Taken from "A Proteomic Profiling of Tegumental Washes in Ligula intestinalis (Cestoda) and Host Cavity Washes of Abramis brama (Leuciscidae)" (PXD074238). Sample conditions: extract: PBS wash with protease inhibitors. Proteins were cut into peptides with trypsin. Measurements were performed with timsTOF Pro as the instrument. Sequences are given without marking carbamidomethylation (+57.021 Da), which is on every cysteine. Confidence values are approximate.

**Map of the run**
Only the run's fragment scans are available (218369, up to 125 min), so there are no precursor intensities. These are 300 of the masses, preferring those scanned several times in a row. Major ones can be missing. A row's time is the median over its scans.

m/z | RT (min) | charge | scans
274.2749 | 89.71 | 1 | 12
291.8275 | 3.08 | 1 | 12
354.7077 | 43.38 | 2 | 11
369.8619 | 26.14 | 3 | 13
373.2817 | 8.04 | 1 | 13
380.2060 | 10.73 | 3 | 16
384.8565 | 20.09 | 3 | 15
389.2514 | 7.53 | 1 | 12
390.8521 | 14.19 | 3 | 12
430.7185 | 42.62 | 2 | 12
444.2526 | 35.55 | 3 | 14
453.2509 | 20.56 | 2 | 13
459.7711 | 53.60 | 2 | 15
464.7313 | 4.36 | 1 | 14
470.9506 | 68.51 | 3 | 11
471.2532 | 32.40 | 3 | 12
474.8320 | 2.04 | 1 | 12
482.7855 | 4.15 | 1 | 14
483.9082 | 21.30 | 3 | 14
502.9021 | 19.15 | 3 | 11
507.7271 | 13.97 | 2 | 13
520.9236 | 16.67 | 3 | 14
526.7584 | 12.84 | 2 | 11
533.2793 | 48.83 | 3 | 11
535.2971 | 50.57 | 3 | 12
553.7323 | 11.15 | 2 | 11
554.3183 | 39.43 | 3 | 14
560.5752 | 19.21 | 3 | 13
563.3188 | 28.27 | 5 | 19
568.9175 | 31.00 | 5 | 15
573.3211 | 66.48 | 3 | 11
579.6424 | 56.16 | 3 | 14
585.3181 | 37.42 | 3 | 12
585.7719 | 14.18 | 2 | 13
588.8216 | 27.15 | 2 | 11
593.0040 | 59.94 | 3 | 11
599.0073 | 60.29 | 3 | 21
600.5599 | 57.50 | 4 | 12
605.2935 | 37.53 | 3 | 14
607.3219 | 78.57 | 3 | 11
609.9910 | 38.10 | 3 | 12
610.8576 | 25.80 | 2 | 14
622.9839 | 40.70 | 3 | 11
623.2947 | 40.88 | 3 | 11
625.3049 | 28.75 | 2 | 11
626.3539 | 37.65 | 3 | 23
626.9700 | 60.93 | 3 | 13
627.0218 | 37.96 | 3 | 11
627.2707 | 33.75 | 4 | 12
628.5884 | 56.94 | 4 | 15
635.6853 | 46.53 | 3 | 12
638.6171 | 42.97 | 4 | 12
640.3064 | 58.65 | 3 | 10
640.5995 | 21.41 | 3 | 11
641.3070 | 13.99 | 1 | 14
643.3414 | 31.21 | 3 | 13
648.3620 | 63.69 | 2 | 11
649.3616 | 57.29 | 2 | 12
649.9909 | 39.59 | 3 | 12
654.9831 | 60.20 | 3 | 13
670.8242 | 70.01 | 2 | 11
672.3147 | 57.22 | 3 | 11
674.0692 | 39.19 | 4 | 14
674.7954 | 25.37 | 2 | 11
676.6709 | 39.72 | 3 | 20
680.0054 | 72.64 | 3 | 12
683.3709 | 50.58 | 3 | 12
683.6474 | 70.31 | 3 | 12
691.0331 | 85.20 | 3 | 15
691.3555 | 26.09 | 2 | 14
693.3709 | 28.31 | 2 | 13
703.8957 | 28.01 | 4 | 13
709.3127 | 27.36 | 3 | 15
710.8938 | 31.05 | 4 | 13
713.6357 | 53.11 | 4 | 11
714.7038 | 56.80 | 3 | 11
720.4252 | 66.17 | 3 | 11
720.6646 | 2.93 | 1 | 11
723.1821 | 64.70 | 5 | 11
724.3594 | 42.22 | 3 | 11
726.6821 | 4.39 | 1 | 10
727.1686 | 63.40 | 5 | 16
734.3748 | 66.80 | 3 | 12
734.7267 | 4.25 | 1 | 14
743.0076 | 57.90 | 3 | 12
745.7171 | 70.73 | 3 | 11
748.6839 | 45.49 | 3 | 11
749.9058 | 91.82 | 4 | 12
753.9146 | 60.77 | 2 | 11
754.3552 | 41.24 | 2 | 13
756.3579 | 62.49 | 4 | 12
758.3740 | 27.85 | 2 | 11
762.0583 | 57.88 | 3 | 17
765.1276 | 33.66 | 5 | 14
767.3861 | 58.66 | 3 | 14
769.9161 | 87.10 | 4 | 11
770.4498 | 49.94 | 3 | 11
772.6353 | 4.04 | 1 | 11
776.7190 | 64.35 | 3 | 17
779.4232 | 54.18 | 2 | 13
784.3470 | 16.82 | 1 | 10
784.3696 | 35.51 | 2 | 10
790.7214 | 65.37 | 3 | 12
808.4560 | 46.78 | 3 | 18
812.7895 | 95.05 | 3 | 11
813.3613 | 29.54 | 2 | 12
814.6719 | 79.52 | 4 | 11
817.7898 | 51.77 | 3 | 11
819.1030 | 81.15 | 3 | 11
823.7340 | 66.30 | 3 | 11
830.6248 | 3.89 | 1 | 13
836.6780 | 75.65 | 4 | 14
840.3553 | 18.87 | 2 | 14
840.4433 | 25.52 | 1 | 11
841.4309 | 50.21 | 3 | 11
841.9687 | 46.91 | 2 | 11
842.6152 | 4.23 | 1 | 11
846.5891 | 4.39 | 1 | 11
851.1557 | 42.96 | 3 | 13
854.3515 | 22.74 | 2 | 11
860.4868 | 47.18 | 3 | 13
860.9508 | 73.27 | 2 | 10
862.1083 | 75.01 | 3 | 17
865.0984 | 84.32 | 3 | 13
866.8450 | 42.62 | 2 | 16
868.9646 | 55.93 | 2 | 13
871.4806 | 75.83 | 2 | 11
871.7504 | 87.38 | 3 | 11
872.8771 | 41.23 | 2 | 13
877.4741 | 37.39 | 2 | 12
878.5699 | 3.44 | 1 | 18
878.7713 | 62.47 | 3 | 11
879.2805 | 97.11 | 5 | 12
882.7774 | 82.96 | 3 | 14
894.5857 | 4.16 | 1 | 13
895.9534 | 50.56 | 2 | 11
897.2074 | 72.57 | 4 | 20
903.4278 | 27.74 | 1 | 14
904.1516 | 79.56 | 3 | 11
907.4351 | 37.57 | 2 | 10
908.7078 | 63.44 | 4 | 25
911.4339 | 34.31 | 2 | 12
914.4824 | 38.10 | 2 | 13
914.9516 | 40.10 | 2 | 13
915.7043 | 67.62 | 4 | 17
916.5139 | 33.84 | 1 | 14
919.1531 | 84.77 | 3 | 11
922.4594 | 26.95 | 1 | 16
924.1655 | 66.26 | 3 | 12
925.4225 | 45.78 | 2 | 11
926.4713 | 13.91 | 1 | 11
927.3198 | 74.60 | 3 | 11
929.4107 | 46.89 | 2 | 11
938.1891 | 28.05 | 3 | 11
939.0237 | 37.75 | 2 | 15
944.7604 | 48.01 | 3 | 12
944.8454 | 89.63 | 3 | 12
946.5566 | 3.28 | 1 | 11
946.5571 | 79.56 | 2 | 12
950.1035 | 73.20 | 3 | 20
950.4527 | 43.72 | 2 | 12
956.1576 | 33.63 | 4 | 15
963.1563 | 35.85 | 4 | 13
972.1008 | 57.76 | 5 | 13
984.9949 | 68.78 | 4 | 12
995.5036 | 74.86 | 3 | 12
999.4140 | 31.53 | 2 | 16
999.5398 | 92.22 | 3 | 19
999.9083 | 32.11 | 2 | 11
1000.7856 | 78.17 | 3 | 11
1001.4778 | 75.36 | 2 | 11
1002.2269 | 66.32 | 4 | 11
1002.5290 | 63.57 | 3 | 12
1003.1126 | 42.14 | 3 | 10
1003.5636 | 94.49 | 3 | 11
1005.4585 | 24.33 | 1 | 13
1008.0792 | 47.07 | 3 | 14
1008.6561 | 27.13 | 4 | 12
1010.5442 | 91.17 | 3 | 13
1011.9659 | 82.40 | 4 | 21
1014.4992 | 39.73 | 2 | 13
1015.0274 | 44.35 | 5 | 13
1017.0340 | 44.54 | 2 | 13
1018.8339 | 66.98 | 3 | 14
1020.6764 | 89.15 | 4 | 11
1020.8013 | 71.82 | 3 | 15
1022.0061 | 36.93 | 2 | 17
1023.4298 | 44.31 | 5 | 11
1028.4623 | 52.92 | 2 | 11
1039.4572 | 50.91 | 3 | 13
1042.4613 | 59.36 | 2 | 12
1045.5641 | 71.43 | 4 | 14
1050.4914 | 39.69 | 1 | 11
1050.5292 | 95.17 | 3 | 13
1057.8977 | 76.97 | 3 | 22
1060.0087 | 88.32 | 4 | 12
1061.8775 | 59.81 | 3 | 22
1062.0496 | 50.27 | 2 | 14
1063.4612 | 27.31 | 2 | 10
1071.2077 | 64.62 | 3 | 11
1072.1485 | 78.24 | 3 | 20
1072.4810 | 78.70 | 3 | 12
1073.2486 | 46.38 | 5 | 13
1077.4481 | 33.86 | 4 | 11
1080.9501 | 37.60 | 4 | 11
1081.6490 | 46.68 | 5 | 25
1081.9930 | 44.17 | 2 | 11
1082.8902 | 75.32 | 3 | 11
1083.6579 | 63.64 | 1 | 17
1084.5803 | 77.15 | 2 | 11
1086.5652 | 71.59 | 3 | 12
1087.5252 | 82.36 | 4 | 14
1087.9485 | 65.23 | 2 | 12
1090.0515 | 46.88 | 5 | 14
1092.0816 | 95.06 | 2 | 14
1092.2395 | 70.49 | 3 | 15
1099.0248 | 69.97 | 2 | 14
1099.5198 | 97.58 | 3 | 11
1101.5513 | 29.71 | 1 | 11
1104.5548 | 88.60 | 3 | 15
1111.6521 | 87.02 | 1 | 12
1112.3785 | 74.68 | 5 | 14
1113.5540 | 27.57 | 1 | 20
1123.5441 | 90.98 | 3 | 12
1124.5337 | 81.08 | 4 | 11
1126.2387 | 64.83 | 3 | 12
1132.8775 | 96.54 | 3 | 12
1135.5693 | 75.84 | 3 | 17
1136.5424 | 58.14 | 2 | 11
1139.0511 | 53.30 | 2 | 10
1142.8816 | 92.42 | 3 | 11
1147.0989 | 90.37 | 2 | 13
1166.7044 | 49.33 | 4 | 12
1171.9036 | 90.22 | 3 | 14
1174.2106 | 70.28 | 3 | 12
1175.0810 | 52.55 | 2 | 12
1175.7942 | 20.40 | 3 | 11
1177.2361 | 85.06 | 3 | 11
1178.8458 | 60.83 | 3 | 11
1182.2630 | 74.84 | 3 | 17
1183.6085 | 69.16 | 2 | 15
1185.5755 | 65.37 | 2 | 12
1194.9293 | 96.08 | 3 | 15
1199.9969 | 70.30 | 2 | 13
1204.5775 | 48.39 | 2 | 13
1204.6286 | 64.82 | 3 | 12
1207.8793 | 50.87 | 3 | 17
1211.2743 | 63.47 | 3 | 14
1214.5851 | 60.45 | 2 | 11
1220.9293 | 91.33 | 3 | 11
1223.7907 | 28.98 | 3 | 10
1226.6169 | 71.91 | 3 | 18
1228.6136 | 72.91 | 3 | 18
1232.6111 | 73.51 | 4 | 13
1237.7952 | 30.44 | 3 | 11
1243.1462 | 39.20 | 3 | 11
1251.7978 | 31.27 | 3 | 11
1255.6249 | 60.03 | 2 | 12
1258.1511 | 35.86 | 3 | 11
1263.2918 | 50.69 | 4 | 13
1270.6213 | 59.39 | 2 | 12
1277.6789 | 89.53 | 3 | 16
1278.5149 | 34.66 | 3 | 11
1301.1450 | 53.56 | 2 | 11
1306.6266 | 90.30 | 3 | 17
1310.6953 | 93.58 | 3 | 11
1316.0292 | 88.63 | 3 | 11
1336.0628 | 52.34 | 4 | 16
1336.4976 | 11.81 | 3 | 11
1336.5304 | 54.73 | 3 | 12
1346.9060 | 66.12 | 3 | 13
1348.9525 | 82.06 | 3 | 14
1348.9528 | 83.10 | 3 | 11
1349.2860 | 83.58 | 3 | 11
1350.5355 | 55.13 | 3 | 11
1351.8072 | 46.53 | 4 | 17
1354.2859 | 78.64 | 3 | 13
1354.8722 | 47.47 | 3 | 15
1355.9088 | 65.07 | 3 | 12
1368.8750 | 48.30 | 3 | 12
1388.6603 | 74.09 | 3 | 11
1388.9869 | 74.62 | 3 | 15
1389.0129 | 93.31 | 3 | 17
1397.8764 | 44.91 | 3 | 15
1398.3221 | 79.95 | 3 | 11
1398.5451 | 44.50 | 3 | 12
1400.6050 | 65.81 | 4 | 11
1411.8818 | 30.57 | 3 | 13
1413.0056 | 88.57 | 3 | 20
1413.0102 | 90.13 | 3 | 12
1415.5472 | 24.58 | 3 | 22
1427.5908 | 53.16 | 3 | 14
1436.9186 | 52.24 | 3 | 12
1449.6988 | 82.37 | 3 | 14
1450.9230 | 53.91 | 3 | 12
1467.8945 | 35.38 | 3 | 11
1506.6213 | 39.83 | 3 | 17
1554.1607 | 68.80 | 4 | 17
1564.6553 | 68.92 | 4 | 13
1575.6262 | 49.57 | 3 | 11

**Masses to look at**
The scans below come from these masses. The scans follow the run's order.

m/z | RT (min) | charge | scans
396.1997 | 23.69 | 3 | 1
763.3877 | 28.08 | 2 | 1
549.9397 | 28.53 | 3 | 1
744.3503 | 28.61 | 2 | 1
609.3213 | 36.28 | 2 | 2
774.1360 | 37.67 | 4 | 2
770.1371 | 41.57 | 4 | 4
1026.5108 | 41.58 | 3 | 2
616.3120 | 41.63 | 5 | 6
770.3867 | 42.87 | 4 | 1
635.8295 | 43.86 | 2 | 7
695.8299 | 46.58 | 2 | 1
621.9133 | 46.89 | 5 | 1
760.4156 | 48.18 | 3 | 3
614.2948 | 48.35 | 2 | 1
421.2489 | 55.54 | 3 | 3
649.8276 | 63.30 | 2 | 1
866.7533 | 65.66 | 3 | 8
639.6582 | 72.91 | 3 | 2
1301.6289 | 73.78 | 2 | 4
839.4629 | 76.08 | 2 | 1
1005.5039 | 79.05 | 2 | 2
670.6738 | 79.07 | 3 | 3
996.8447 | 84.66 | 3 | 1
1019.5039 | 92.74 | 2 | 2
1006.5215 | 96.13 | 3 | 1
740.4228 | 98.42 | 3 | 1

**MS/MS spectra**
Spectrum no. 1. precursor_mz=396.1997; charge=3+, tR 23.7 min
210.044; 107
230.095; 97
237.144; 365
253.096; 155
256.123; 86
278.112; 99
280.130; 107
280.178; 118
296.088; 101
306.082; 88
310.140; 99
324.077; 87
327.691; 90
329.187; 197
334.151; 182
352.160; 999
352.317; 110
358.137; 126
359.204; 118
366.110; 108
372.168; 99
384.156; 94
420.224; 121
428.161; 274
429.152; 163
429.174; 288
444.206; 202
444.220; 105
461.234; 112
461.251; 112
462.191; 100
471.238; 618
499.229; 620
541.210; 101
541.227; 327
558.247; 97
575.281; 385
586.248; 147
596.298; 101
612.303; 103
Peak labels:
y4	461.234
y5 +N	575.281
b3 +VHD	352.160
b4 +F	499.229
y4-NH3	444.206
y5-NH3	558.247
b3-H2O	334.151
int NNE	358.137
int NNEA	429.174
What it could be:
- VHDFLNNEAK (0.90)

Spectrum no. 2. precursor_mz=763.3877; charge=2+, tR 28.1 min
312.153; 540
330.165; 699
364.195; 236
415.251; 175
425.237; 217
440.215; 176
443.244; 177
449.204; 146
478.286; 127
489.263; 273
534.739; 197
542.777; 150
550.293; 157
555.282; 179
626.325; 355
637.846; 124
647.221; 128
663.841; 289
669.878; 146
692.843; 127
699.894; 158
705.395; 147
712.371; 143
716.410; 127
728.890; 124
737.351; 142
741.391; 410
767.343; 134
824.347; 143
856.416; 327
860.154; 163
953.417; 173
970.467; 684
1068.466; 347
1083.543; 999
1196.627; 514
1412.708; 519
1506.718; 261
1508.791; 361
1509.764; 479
Peak labels:
y4	489.263
y5 +H	626.325
y7 +TE	856.416
y8 +N	970.467
y9 +I	1083.543
y10 +I	1196.627
y12 +SE	1412.708
b3 +LSE	330.165
y6-H2O	737.351
b3-H2O	312.153
b4-H2O	425.237
What it could be:
- LSEIINTEHENVK (0.99)

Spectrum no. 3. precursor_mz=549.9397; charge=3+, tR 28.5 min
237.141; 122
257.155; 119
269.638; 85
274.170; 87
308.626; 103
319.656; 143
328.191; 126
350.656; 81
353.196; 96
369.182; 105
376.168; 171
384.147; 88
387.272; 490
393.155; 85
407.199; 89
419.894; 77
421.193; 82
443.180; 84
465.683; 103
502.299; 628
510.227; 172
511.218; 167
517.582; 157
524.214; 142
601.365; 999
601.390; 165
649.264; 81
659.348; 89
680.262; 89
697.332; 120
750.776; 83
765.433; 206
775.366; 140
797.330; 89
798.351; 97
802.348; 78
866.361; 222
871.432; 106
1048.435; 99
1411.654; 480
Peak labels:
y3 +IVR	387.272
y4 +D	502.299
y5 +V	601.365
y12	1411.654
b7	797.330
b9²⁺ +SY	524.214
y2-NH3	257.155
y12-H2O²⁺	697.332
b8-H2O	866.361
What it could be:
- VHSKDDDSYVDIVR (0.90)

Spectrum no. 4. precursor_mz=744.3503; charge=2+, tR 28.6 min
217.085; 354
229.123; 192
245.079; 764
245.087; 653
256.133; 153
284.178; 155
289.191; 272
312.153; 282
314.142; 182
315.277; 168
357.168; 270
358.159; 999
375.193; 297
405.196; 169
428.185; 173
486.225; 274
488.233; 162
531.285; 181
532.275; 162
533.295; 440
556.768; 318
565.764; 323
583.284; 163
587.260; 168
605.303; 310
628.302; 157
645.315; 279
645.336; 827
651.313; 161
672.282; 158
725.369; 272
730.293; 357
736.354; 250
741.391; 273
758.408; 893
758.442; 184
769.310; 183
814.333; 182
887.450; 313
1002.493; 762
Peak labels:
y3 +AAK	289.191
y5 +NQ	531.285
y6 +N	645.336
y7 +I	758.408
y8 +E	887.450
y9 +D	1002.493
b2 +DE	245.079
b3 +L	358.159
b4 +Q	486.225
b6 +DE	730.293
y6-NH3	628.302
y7-NH3	741.391
y10-H2O²⁺	556.768
a2	217.085
What it could be:
- DELQDEINNQAAK (0.99)

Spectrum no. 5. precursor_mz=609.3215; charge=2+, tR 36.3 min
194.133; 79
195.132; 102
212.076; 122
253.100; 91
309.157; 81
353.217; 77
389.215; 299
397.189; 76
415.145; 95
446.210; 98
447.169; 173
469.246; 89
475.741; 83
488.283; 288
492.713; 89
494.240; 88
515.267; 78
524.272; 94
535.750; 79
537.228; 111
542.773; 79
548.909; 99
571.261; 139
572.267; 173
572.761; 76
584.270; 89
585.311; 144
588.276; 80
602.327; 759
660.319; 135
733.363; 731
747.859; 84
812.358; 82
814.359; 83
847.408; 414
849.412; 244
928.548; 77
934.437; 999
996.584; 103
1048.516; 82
Peak labels:
y3 +VDR	389.215
y4 +V	488.283
y5 +N	602.327
y6 +M	733.363
y7 +N	847.408
y8 +S	934.437
y9²⁺ +L	524.272
y9-H2O²⁺	515.267
b4-H2O	353.217
int LSNM	446.210
int SNMN	447.169
What it could be:
- VALSNMNVVDR (0.99)

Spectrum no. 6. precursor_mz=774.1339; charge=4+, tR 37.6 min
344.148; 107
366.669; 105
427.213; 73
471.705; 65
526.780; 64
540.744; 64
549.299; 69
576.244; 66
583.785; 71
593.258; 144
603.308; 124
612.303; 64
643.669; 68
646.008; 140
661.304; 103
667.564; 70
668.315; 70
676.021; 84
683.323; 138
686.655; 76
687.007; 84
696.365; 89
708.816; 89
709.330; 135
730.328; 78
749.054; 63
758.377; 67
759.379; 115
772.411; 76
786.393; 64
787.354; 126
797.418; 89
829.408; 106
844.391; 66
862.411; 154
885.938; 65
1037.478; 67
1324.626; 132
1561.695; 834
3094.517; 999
Peak labels:
y6	730.328
y7 +G	787.354
y13²⁺	708.816
y15²⁺ +LK	829.408
y16²⁺ +L	885.938
y18³⁺ +GT	643.669
b6	661.304
y5-NH3	576.244
y9-NH3²⁺	471.705
What it could be:
- ALSDHHVYLEGTLLKPNM[Oxidation]VTAGHACSQK (0.90)

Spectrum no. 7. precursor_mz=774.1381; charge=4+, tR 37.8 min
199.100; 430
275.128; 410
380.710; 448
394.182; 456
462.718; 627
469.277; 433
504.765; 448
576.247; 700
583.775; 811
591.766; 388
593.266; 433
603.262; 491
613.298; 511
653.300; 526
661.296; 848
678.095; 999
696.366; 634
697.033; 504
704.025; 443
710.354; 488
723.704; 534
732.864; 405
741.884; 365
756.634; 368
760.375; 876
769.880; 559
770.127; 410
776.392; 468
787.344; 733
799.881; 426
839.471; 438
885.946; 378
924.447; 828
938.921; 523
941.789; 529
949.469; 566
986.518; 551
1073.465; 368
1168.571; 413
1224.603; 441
Same precursor as scan 6 and at about the same time. The peaks in common include that scan's b6, y7 and y16²⁺.
Peak labels:
y5	593.266
y7 +GH	787.344
y7²⁺	394.182
y11²⁺	603.262
y16²⁺	885.946
b6	661.296
b7 +V	760.375
y5-NH3	576.247
b12-H2O²⁺	653.300
precursor-NH3⁴⁺	769.880
precursor-NH3⁴⁺ M+1	770.127
What it could be:
- ALSDHHVYLEGTLLKPNM[Oxidation]VTAGHACSQK (0.60)

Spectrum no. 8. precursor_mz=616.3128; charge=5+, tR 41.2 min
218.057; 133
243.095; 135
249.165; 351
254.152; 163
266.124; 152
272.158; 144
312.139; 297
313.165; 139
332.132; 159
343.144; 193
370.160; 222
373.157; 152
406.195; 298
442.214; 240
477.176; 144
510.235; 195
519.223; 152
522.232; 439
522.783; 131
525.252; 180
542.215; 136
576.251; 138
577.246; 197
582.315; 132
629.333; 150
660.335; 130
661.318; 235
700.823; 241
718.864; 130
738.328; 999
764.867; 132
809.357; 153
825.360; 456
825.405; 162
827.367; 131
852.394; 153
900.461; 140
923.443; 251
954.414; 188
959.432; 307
Peak labels:
y4	522.232
y9	959.432
y13²⁺	700.823
y14²⁺ +K	764.867
b3 +ALS	272.158
b6 +DHH	661.318
b8 +VY	923.443
b13²⁺	718.864
y5-NH3	576.251
b3-H2O	254.152
int AGH	266.124
int PNM	343.144
int YLE	406.195
int PNMV	442.214
What it could be:
- ALSDHHVYLEGTLLKPNMVTAGHACSQK (0.90)

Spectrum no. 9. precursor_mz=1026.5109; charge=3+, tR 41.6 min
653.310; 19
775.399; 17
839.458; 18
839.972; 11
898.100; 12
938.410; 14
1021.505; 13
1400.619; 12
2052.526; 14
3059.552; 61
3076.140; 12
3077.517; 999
Peak labels:
y13	1400.619
y19²⁺	1021.505
b14²⁺	775.399
b15²⁺ +K	839.458
b12-H2O²⁺	653.310
precursor	3077.517
What it could be:
- ALSDHHVYLEGTLLKPNMVTAGHACSQK (0.60)

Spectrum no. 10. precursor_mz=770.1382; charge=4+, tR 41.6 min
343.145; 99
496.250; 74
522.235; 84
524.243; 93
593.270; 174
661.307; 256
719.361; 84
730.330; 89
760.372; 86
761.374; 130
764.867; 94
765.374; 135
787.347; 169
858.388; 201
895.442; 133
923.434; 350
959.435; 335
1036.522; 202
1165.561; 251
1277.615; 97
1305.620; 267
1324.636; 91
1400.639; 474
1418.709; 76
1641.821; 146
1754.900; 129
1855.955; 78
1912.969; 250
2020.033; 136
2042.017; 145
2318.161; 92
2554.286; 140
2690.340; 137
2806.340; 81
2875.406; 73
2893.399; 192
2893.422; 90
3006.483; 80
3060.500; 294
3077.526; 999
The same neutral mass as scan 8, at another charge and at about the same time. Recurring here: that scan's b6, b8, y4, y9 and y14²⁺.
Peak labels:
y4	522.235
y5 +A	593.270
y6 +H	730.330
y7 +G	787.347
y8 +A	858.388
y9 +T	959.435
y13	1400.639
y14²⁺ +K	764.867
y15 +L	1641.821
y16 +L	1754.900
y17 +T	1855.955
y18 +G	1912.969
y19 +E	2042.017
y21 +YL	2318.161
y23 +HV	2554.286
y26 +SDH	2893.399
y27 +L	3006.483
b5	524.243
b6 +H	661.307
b7 +V	760.372
b8 +Y	923.434
b9 +L	1036.522
b10 +E	1165.561
b18	2020.033
y26-H2O	2875.406
b12-H2O	1305.620
b13-H2O	1418.709
a5	496.250
a8	895.442
precursor	3077.526
int PNM	343.145
y14²⁺ M+1	765.374
What it could be:
- ALSDHHVYLEGTLLKPNMVTAGHACSQK (0.99)

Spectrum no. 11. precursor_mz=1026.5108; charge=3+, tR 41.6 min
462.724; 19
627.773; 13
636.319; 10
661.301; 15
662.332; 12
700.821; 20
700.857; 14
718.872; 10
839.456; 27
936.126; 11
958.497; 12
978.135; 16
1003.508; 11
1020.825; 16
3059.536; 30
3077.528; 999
Peak labels:
y13²⁺	700.821
b6	661.301
b12²⁺	662.332
b13²⁺ +L	718.872
b15²⁺ +LK	839.456
precursor-NH3³⁺	1020.825
precursor	3077.528
What it could be:
- ALSDHHVYLEGTLLKPNMVTAGHACSQK (0.60)

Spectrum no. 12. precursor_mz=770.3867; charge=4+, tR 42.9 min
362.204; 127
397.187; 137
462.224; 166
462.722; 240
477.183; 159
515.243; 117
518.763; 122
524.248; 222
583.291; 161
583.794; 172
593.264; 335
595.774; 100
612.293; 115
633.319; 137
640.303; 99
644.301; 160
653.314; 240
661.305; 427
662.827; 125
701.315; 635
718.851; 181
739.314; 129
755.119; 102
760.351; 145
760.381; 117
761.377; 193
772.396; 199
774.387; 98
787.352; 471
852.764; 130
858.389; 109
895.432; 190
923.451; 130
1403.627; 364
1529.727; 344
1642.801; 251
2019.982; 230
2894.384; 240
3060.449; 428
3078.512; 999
Compared with scan 8, the neutral mass is about 0.99 Da heavier. Shared peaks include that scan's b6, b8 and b13²⁺. Shifted by that mass, divided by the ion's charge: that scan's y13²⁺ to 701.315.
Peak labels:
y3 +SQK	362.204
y5 +AC	593.264
y7 +GH	787.352
y8 +A	858.389
y11³⁺ +MVT	397.187
y13²⁺ +PN[Deamidated]	701.315
y14 +K	1529.727
y15 +L	1642.801
y26	2894.384
b5	524.248
b6 +H	661.305
b7 +V	760.381
b8 +Y	923.451
b8²⁺	462.224
b9²⁺ +L	518.763
b10²⁺ +E	583.291
b13²⁺ +GTL	718.851
b12-H2O²⁺	653.314
precursor	3078.512
int SDHH	477.183
b10²⁺ M+1	583.794
What it could be:
- ALSDHHVYLEGTLLKPN[Deamidated]MVTAGHACSQK (0.75)

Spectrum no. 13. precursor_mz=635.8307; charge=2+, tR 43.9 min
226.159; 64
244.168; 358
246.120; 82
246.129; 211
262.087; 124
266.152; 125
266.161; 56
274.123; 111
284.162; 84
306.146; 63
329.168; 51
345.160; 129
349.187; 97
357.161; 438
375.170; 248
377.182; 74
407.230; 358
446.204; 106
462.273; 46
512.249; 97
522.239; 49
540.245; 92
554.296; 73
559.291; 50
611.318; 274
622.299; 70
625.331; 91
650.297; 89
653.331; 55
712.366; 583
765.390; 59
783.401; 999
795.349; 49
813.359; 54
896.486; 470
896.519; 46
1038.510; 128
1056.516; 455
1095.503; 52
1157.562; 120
Peak labels:
y2 +PK	244.168
y3 +Y	407.230
y4 +F	554.296
y5 +G	611.318
y6 +T	712.366
y7 +A	783.401
y8 +L	896.486
y9 +C	1056.516
y10 +T	1157.562
b3 +LTC	375.170
b5 +LA	559.291
y7-H2O	765.390
y9-H2O	1038.510
b3-H2O	357.161
int CL-CO	246.129
int TC	262.087
int CL	274.123
int TGF	306.146
int CLA	345.160
int ATGF	377.182
int TCLA	446.204
What it could be:
- LTCLATGFYPK (0.99)

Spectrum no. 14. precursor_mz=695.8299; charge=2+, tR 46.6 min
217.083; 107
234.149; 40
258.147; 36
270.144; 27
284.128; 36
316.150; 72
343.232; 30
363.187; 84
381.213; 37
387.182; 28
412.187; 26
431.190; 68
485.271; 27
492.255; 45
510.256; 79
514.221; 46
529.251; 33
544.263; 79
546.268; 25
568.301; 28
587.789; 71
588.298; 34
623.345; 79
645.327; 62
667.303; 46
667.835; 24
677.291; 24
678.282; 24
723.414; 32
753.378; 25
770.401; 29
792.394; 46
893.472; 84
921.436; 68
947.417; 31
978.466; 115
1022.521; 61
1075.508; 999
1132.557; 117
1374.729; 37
Peak labels:
y2 +SK	234.149
y3 +F	381.213
y5 +TY	645.327
y6 +F	792.394
y7 +E	921.436
y8 +G	978.466
y9 +P	1075.508
y10²⁺ +V	587.789
b2 +TD	217.083
b3 +V	316.150
y9-H2O²⁺	529.251
int FTY	412.187
int PGEF	431.190
What it could be:
- TDVPGEFTYFSK (0.99)

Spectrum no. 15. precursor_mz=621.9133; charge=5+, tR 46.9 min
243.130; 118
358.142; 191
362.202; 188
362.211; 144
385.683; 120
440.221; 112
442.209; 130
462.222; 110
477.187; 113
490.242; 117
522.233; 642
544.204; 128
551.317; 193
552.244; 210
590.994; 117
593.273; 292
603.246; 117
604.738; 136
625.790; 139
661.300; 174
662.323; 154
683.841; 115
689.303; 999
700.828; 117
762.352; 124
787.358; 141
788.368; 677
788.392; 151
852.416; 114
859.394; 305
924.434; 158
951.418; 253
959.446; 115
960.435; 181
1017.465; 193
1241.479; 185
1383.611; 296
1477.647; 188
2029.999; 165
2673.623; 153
Peak labels:
y3 +SQK	362.202
y4 +C	522.233
y5 +A	593.273
y7 +GH	787.358
y9 +TA	959.446
y13²⁺	700.828
b5	552.244
b6 +H	689.303
b7 +V	788.368
b8 +Y	951.418
b11²⁺ +LEG	625.790
y13-NH3	1383.611
b7-H2O²⁺	385.683
b18-H2O	2029.999
int SDHH	477.187
What it could be:
- [Formyl]-ALSDHHVYLEGTLLKPNMVTAGHACSQK (0.40)

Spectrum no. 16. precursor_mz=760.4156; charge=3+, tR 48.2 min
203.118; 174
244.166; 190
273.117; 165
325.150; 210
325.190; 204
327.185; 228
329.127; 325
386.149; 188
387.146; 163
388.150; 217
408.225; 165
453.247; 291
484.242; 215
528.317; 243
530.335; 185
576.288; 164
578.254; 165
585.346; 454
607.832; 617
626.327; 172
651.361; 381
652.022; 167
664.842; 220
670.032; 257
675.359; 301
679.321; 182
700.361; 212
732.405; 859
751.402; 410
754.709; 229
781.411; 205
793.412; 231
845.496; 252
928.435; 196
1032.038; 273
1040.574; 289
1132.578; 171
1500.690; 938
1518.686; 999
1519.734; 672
Peak labels:
y5	528.317
y6 +G	585.346
y7 +F	732.405
y8 +I	845.496
y12²⁺	607.832
y13²⁺ +N	664.842
y14²⁺ +A	700.361
b8	781.411
b5-H2O	408.225
a3	244.166
int NSA	273.117
What it could be:
- TVAGPLNQVANPNSAIFGGAKPR (0.90)

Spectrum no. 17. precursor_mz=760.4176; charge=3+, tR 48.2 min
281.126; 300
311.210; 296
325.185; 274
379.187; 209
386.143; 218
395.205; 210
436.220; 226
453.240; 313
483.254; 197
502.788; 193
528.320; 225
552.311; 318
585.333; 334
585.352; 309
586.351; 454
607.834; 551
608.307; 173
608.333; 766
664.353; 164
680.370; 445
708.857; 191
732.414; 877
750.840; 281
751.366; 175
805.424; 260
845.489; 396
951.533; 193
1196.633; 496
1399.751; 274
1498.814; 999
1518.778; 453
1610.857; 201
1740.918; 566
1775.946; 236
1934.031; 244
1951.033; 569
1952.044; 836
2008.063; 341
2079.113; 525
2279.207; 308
The same precursor as scan 16 and at about the same time. Shared peaks include that scan's y5, y6, y7, y8 and y12²⁺.
Peak labels:
y5	528.320
y6 +G	585.352
y7 +F	732.414
y8 +I	845.489
y12²⁺	607.834
y14 +AN	1399.751
y15 +V	1498.814
y17 +NQ	1740.918
y19 +PL	1951.033
y21 +AG	2079.113
b10	951.533
b21	2008.063
y12-H2O	1196.633
y16-NH3²⁺	805.424
y19-NH3	1934.031
int PLN	325.185
int PNSAI	483.254
int PLNQV	552.311
y12²⁺ M+1	608.333
y19 M+1	1952.044
What it could be:
- TVAGPLNQVANPNSAIFGGAKPR (0.99)

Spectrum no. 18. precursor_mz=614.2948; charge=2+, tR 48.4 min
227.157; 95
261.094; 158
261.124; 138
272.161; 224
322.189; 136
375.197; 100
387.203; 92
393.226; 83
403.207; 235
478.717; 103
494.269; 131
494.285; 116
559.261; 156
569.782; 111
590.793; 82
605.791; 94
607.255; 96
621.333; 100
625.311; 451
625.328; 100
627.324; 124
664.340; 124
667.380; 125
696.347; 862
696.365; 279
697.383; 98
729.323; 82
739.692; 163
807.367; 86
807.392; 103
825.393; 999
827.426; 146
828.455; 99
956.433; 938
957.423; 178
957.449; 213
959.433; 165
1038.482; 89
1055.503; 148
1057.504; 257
Peak labels:
y2 +FR	322.189
y3 +A	393.226
y4 +T	494.269
y5 +M	625.311
y6 +A	696.347
y7 +E	825.393
y8 +M	956.433
y8²⁺	478.717
y9 +V	1055.503
b3 +TAV	272.161
b4 +M	403.207
y7-H2O	807.392
y9-NH3	1038.482
precursor-NH3²⁺	605.791
What it could be:
- TAVMEAMTAFR (0.99)

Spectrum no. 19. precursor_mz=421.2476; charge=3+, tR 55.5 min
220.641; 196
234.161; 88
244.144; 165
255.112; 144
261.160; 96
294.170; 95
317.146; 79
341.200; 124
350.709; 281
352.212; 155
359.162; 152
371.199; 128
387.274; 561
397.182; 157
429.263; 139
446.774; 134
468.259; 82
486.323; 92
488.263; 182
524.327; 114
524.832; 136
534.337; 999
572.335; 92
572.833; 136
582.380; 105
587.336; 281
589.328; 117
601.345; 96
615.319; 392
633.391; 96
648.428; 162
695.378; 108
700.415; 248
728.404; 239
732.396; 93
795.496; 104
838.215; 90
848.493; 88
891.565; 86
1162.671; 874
Peak labels:
y3 +LVR	387.274
y4 +F	534.337
y8²⁺	524.327
y9 +D	1162.671
b3 +VDR	371.199
b4 +P	468.259
b5 +F	615.319
b6 +L	728.404
y9-H2O²⁺	572.833
a6	700.415
int FL	261.160
y8²⁺ M+1	524.832
What it could be:
- VDRPFLFLVR (0.99)

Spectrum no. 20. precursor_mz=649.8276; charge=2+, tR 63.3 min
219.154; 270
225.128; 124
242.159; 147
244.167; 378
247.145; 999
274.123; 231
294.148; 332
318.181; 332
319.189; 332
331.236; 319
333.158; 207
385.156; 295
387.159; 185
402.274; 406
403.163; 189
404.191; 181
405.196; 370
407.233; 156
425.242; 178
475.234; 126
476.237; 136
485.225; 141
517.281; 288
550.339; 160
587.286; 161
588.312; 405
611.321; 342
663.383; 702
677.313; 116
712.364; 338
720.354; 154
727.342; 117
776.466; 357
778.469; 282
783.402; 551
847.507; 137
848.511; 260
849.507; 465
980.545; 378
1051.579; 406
Relative to scan 13, the neutral mass is about 27.99 Da heavier. Recurring here: that scan's y2, y3, y5, y6 and y7. Shifted by that mass: scan 13's b3 to 403.163, b5 to 587.286.
Peak labels:
y2 +PK	244.167
y3 +Y	407.233
y5 +GF	611.321
y6 +T	712.364
y7 +A	783.402
b3 +[Formyl]-LTC	403.163
b5 +LA	587.286
b3-H2O	385.156
b7-H2O	727.342
What it could be:
- [Formyl]-LTCLATGFYPK (0.85)

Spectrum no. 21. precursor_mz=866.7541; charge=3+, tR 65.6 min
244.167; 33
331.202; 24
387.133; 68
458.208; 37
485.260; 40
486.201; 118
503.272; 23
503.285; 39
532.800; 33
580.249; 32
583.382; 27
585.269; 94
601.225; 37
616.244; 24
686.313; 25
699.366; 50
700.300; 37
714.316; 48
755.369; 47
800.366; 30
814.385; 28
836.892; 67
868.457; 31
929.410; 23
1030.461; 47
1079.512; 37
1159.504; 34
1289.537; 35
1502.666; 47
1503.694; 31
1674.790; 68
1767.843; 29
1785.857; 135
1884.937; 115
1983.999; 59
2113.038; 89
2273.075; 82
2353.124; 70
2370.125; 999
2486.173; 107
Peak labels: -
What it could be: unknown

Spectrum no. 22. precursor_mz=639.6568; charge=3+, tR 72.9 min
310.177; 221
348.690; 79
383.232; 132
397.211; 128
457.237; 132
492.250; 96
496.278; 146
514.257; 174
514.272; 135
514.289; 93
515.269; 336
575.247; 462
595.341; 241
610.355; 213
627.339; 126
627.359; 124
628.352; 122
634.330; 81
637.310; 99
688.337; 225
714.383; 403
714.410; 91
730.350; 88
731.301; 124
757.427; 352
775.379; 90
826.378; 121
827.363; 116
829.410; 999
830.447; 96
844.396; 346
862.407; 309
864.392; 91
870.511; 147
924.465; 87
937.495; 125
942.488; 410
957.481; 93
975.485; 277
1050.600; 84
Peak labels:
y2 +YK	310.177
y3 +F	457.237
y4 +G	514.272
y5 +L	627.359
y6 +S	714.383
y7 +D	829.410
y8 +L	942.488
b5	575.247
b6 +I	688.337
b7 +S	775.379
b8 +S	862.407
b9 +L	975.485
y6-H2O²⁺	348.690
y8-H2O	924.465
b8-H2O	844.396
b9-H2O	957.481
b12-NH3²⁺	637.310
What it could be:
- MKADEISSLLDSLGFYK (0.99)

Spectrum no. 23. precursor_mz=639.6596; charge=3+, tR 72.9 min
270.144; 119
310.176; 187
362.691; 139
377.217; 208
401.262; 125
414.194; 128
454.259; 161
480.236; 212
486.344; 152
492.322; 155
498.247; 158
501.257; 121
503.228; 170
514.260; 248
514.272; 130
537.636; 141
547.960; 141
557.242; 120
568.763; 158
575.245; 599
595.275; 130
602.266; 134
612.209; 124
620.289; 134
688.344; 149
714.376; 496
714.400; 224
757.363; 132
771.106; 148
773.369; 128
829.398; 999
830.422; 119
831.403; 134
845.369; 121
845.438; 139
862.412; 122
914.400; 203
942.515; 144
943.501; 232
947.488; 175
The same precursor as scan 22 and at about the same time. Shared peaks include that scan's b5, b6, b8, y2, y4, y6 and y7.
Peak labels:
y2 +YK	310.176
y4 +GF	514.272
y6 +SL	714.376
y7 +D	829.398
b5	575.245
b6 +I	688.344
b8 +SS	862.412
b5-H2O	557.242
b7-H2O	757.363
b8-NH3	845.369
What it could be:
- MKADEISSLLDSLGFYK (0.90)

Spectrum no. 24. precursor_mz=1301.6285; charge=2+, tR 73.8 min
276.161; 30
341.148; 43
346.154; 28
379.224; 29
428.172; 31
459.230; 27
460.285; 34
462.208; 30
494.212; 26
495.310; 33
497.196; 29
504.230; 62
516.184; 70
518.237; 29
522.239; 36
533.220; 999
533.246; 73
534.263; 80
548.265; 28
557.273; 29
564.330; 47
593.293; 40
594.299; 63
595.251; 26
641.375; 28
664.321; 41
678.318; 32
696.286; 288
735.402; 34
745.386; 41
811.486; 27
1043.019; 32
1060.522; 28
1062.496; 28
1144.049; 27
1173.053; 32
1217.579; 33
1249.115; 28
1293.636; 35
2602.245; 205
Peak labels: -
What it could be: no peptide assigned

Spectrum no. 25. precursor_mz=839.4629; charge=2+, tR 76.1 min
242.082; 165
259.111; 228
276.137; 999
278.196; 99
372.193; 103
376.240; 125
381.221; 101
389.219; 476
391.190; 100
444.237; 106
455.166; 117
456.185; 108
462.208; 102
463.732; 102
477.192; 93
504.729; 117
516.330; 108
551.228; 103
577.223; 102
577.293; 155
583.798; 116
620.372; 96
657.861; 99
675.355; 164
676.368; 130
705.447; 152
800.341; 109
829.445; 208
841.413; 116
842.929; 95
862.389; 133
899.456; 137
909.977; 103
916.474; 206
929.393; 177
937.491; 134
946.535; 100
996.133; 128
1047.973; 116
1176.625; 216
Peak labels:
y10	1176.625
b2 +FQ	276.137
b3 +I	389.219
b2-NH3	259.111
b3-NH3	372.193
What it could be:
- FQILNDEIFAILNK (0.60)

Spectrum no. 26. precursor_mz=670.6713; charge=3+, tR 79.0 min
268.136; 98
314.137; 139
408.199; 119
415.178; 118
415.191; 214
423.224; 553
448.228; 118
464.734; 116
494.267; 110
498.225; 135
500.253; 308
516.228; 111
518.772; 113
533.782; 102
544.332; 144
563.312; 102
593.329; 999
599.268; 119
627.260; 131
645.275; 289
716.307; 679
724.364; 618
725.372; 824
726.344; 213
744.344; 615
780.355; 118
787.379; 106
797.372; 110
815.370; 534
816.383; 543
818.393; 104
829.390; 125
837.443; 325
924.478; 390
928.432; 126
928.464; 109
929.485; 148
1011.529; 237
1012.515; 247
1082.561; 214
Peak labels:
y3 +FEK	423.224
y5 +GL	593.329
y6 +M	724.364
y7 +L	837.443
y8 +S	924.478
y9 +S	1011.529
y10 +A	1082.561
b7	744.344
b8 +A	815.370
b9 +L	928.464
b7-H2O	726.344
b8-H2O	797.372
a8	787.379
int PSTET	516.228
int PSTETE	645.275
What it could be:
- VPSTETEALASSLMGLFEK (0.99)

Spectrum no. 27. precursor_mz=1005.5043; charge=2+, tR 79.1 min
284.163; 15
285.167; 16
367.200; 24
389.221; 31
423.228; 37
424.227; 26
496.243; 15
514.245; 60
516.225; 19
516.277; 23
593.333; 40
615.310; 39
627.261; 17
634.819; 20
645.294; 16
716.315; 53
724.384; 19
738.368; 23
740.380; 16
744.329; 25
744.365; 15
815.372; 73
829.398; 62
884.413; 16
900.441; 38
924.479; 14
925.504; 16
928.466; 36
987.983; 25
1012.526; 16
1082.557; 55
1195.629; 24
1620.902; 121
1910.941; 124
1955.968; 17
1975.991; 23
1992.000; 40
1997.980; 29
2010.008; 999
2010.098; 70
Same neutral mass as scan 26, in a different charge state and at about the same time. The peaks in common include scan 26's b7, b8, b9, y3, y5, y8 and y10.
Peak labels:
y3 +FEK	423.228
y5 +GL	593.333
y6 +M	724.384
y8 +SL	924.479
y10 +AS	1082.557
y11 +L	1195.629
y18	1910.941
b3 +VPS	284.163
b5 +TE	514.245
b6 +T	615.310
b7 +E	744.329
b8 +A	815.372
b9 +L	928.466
y14-NH3²⁺	740.380
b4-H2O	367.200
b5-H2O	496.243
precursor	2010.008
What it could be:
- VPSTETEALASSLMGLFEK (0.99)

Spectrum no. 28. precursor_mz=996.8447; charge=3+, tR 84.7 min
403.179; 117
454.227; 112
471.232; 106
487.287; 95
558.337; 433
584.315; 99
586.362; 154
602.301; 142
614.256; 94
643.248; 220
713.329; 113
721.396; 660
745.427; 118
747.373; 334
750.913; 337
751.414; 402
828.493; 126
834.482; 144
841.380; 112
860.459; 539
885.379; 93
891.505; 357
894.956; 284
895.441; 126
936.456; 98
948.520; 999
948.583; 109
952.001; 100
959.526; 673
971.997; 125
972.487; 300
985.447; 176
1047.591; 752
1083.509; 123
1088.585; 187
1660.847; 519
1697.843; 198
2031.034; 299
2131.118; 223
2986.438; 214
Peak labels: -
What it could be: unassigned

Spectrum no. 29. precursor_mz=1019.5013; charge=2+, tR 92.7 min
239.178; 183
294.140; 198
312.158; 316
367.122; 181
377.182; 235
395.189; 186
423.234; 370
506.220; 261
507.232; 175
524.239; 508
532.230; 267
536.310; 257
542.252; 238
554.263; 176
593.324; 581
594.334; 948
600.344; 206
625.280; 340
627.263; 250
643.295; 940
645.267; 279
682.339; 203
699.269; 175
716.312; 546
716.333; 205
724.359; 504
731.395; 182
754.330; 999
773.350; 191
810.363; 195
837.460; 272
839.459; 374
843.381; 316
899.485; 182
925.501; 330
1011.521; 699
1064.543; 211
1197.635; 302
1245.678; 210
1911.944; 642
Relative to scan 27, the neutral mass is about 27.99 Da heavier. The peaks in common include that scan's y5. Moved by the same mass: scan 27's b3 to 312.158, b5 to 542.252, b6 to 643.295, b8 to 843.381.
Peak labels:
y4	536.310
y5 +G	593.324
y7 +LM	837.460
y9 +SS	1011.521
b3 +[Formyl]-VPS	312.158
b5 +TE	542.252
b6 +T	643.295
b8 +EA	843.381
y10-H2O	1064.543
b3-H2O	294.140
b4-H2O	395.189
b5-H2O	524.239
b6-H2O	625.280
b7-H2O	754.330
What it could be:
- [Formyl]-VPSTETEALASSLMGLFEK (0.90)

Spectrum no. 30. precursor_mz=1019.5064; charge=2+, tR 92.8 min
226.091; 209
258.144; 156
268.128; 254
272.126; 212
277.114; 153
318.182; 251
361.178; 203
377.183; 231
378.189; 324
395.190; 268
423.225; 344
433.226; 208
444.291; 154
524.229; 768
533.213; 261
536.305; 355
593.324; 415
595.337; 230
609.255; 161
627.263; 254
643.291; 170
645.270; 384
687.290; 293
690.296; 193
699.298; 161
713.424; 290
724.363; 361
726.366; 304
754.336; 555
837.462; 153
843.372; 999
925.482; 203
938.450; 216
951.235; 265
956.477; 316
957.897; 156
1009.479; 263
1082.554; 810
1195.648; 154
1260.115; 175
Peak labels:
y3 +FEK	423.225
y4 +L	536.305
y5 +G	593.324
y6 +M	724.363
y7 +L	837.462
y10 +ASS	1082.554
y11 +L	1195.648
b6	643.291
b8 +EA	843.372
y2-H2O	258.144
b4-H2O	395.190
b5-H2O	524.229
b7-H2O	754.336
b9-H2O	938.450
b10-H2O	1009.479
int GLF	318.182
int PSTETE	645.270
What it could be:
- [Formyl]-VPSTETEALASSLMGLFEK (0.40)

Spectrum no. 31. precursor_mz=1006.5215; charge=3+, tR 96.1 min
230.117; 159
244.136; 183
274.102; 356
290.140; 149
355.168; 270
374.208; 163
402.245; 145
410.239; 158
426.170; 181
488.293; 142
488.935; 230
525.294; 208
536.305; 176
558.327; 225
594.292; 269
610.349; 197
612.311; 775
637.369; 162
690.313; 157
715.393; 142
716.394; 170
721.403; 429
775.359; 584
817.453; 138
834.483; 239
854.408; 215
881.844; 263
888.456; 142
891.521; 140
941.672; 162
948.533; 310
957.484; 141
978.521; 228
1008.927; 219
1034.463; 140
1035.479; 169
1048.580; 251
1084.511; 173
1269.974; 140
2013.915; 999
Peak labels:
y3 +LNR	402.245
y5 +GV	558.327
y6 +Y	721.403
y7 +I	834.483
y8 +G	891.521
y9 +G	948.533
b5	612.311
b6 +Y	775.359
b7 +L	888.456
y7-NH3	817.453
b5-H2O	594.292
int PIY	374.208
What it could be:
- [Formyl]-LMEPIYLVEIQCPEQVVGGIYGVLNR (0.40)

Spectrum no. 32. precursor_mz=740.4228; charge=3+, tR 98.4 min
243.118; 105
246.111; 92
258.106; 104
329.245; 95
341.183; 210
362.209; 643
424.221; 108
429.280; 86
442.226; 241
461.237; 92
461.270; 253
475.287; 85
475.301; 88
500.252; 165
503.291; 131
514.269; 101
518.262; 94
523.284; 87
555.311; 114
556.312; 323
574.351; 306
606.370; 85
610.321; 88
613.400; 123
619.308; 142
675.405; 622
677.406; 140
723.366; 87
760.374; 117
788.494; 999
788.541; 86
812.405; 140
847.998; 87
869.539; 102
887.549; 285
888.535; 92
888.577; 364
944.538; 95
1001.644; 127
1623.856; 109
Peak labels:
y3 +SQK	362.209
y4 +V	461.270
y5 +L	574.351
y6 +T	675.405
y7 +L	788.494
y8 +V	887.549
b3 +SGT	246.111
y8-H2O	869.539
b4-H2O	341.183
b5-H2O	442.226
b6-H2O	555.311
b8-H2O	812.405
int IEQF	518.262
What it could be:
- SGTITIEQFLEIVLTLVSQK (0.90)

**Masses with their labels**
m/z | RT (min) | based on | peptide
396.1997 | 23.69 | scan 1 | VHDFLNNEAK
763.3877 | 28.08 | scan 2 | LSEIINTEHENVK
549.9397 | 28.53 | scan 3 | VHSKDDDSYVDIVR
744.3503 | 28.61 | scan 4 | DELQDEINNQAAK
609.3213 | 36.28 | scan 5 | VALSNMNVVDR
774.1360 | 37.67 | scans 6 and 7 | ALSDHHVYLEGTLLKPNM[Oxidation]VTAGHACSQK
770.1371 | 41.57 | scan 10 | ALSDHHVYLEGTLLKPNMVTAGHACSQK
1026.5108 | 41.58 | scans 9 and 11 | ALSDHHVYLEGTLLKPNMVTAGHACSQK (uncertain)
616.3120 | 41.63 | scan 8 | ALSDHHVYLEGTLLKPNMVTAGHACSQK
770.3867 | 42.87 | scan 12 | ALSDHHVYLEGTLLKPN[Deamidated]MVTAGHACSQK (uncertain)
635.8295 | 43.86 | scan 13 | LTCLATGFYPK
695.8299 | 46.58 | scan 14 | TDVPGEFTYFSK
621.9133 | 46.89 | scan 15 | [Formyl]-ALSDHHVYLEGTLLKPNMVTAGHACSQK (only a guess)
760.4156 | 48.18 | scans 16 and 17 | TVAGPLNQVANPNSAIFGGAKPR
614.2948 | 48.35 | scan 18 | TAVMEAMTAFR
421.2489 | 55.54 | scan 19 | VDRPFLFLVR
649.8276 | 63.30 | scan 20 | [Formyl]-LTCLATGFYPK
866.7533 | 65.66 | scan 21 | not assigned
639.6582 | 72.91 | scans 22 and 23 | MKADEISSLLDSLGFYK
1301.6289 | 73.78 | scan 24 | not assigned
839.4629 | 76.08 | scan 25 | FQILNDEIFAILNK (uncertain)
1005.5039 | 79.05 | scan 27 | VPSTETEALASSLMGLFEK
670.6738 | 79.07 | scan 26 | VPSTETEALASSLMGLFEK
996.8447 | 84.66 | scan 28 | not assigned
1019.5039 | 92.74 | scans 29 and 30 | [Formyl]-VPSTETEALASSLMGLFEK
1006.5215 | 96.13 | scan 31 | [Formyl]-LMEPIYLVEIQCPEQVVGGIYGVLNR (only a guess)
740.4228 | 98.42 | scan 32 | SGTITIEQFLEIVLTLVSQK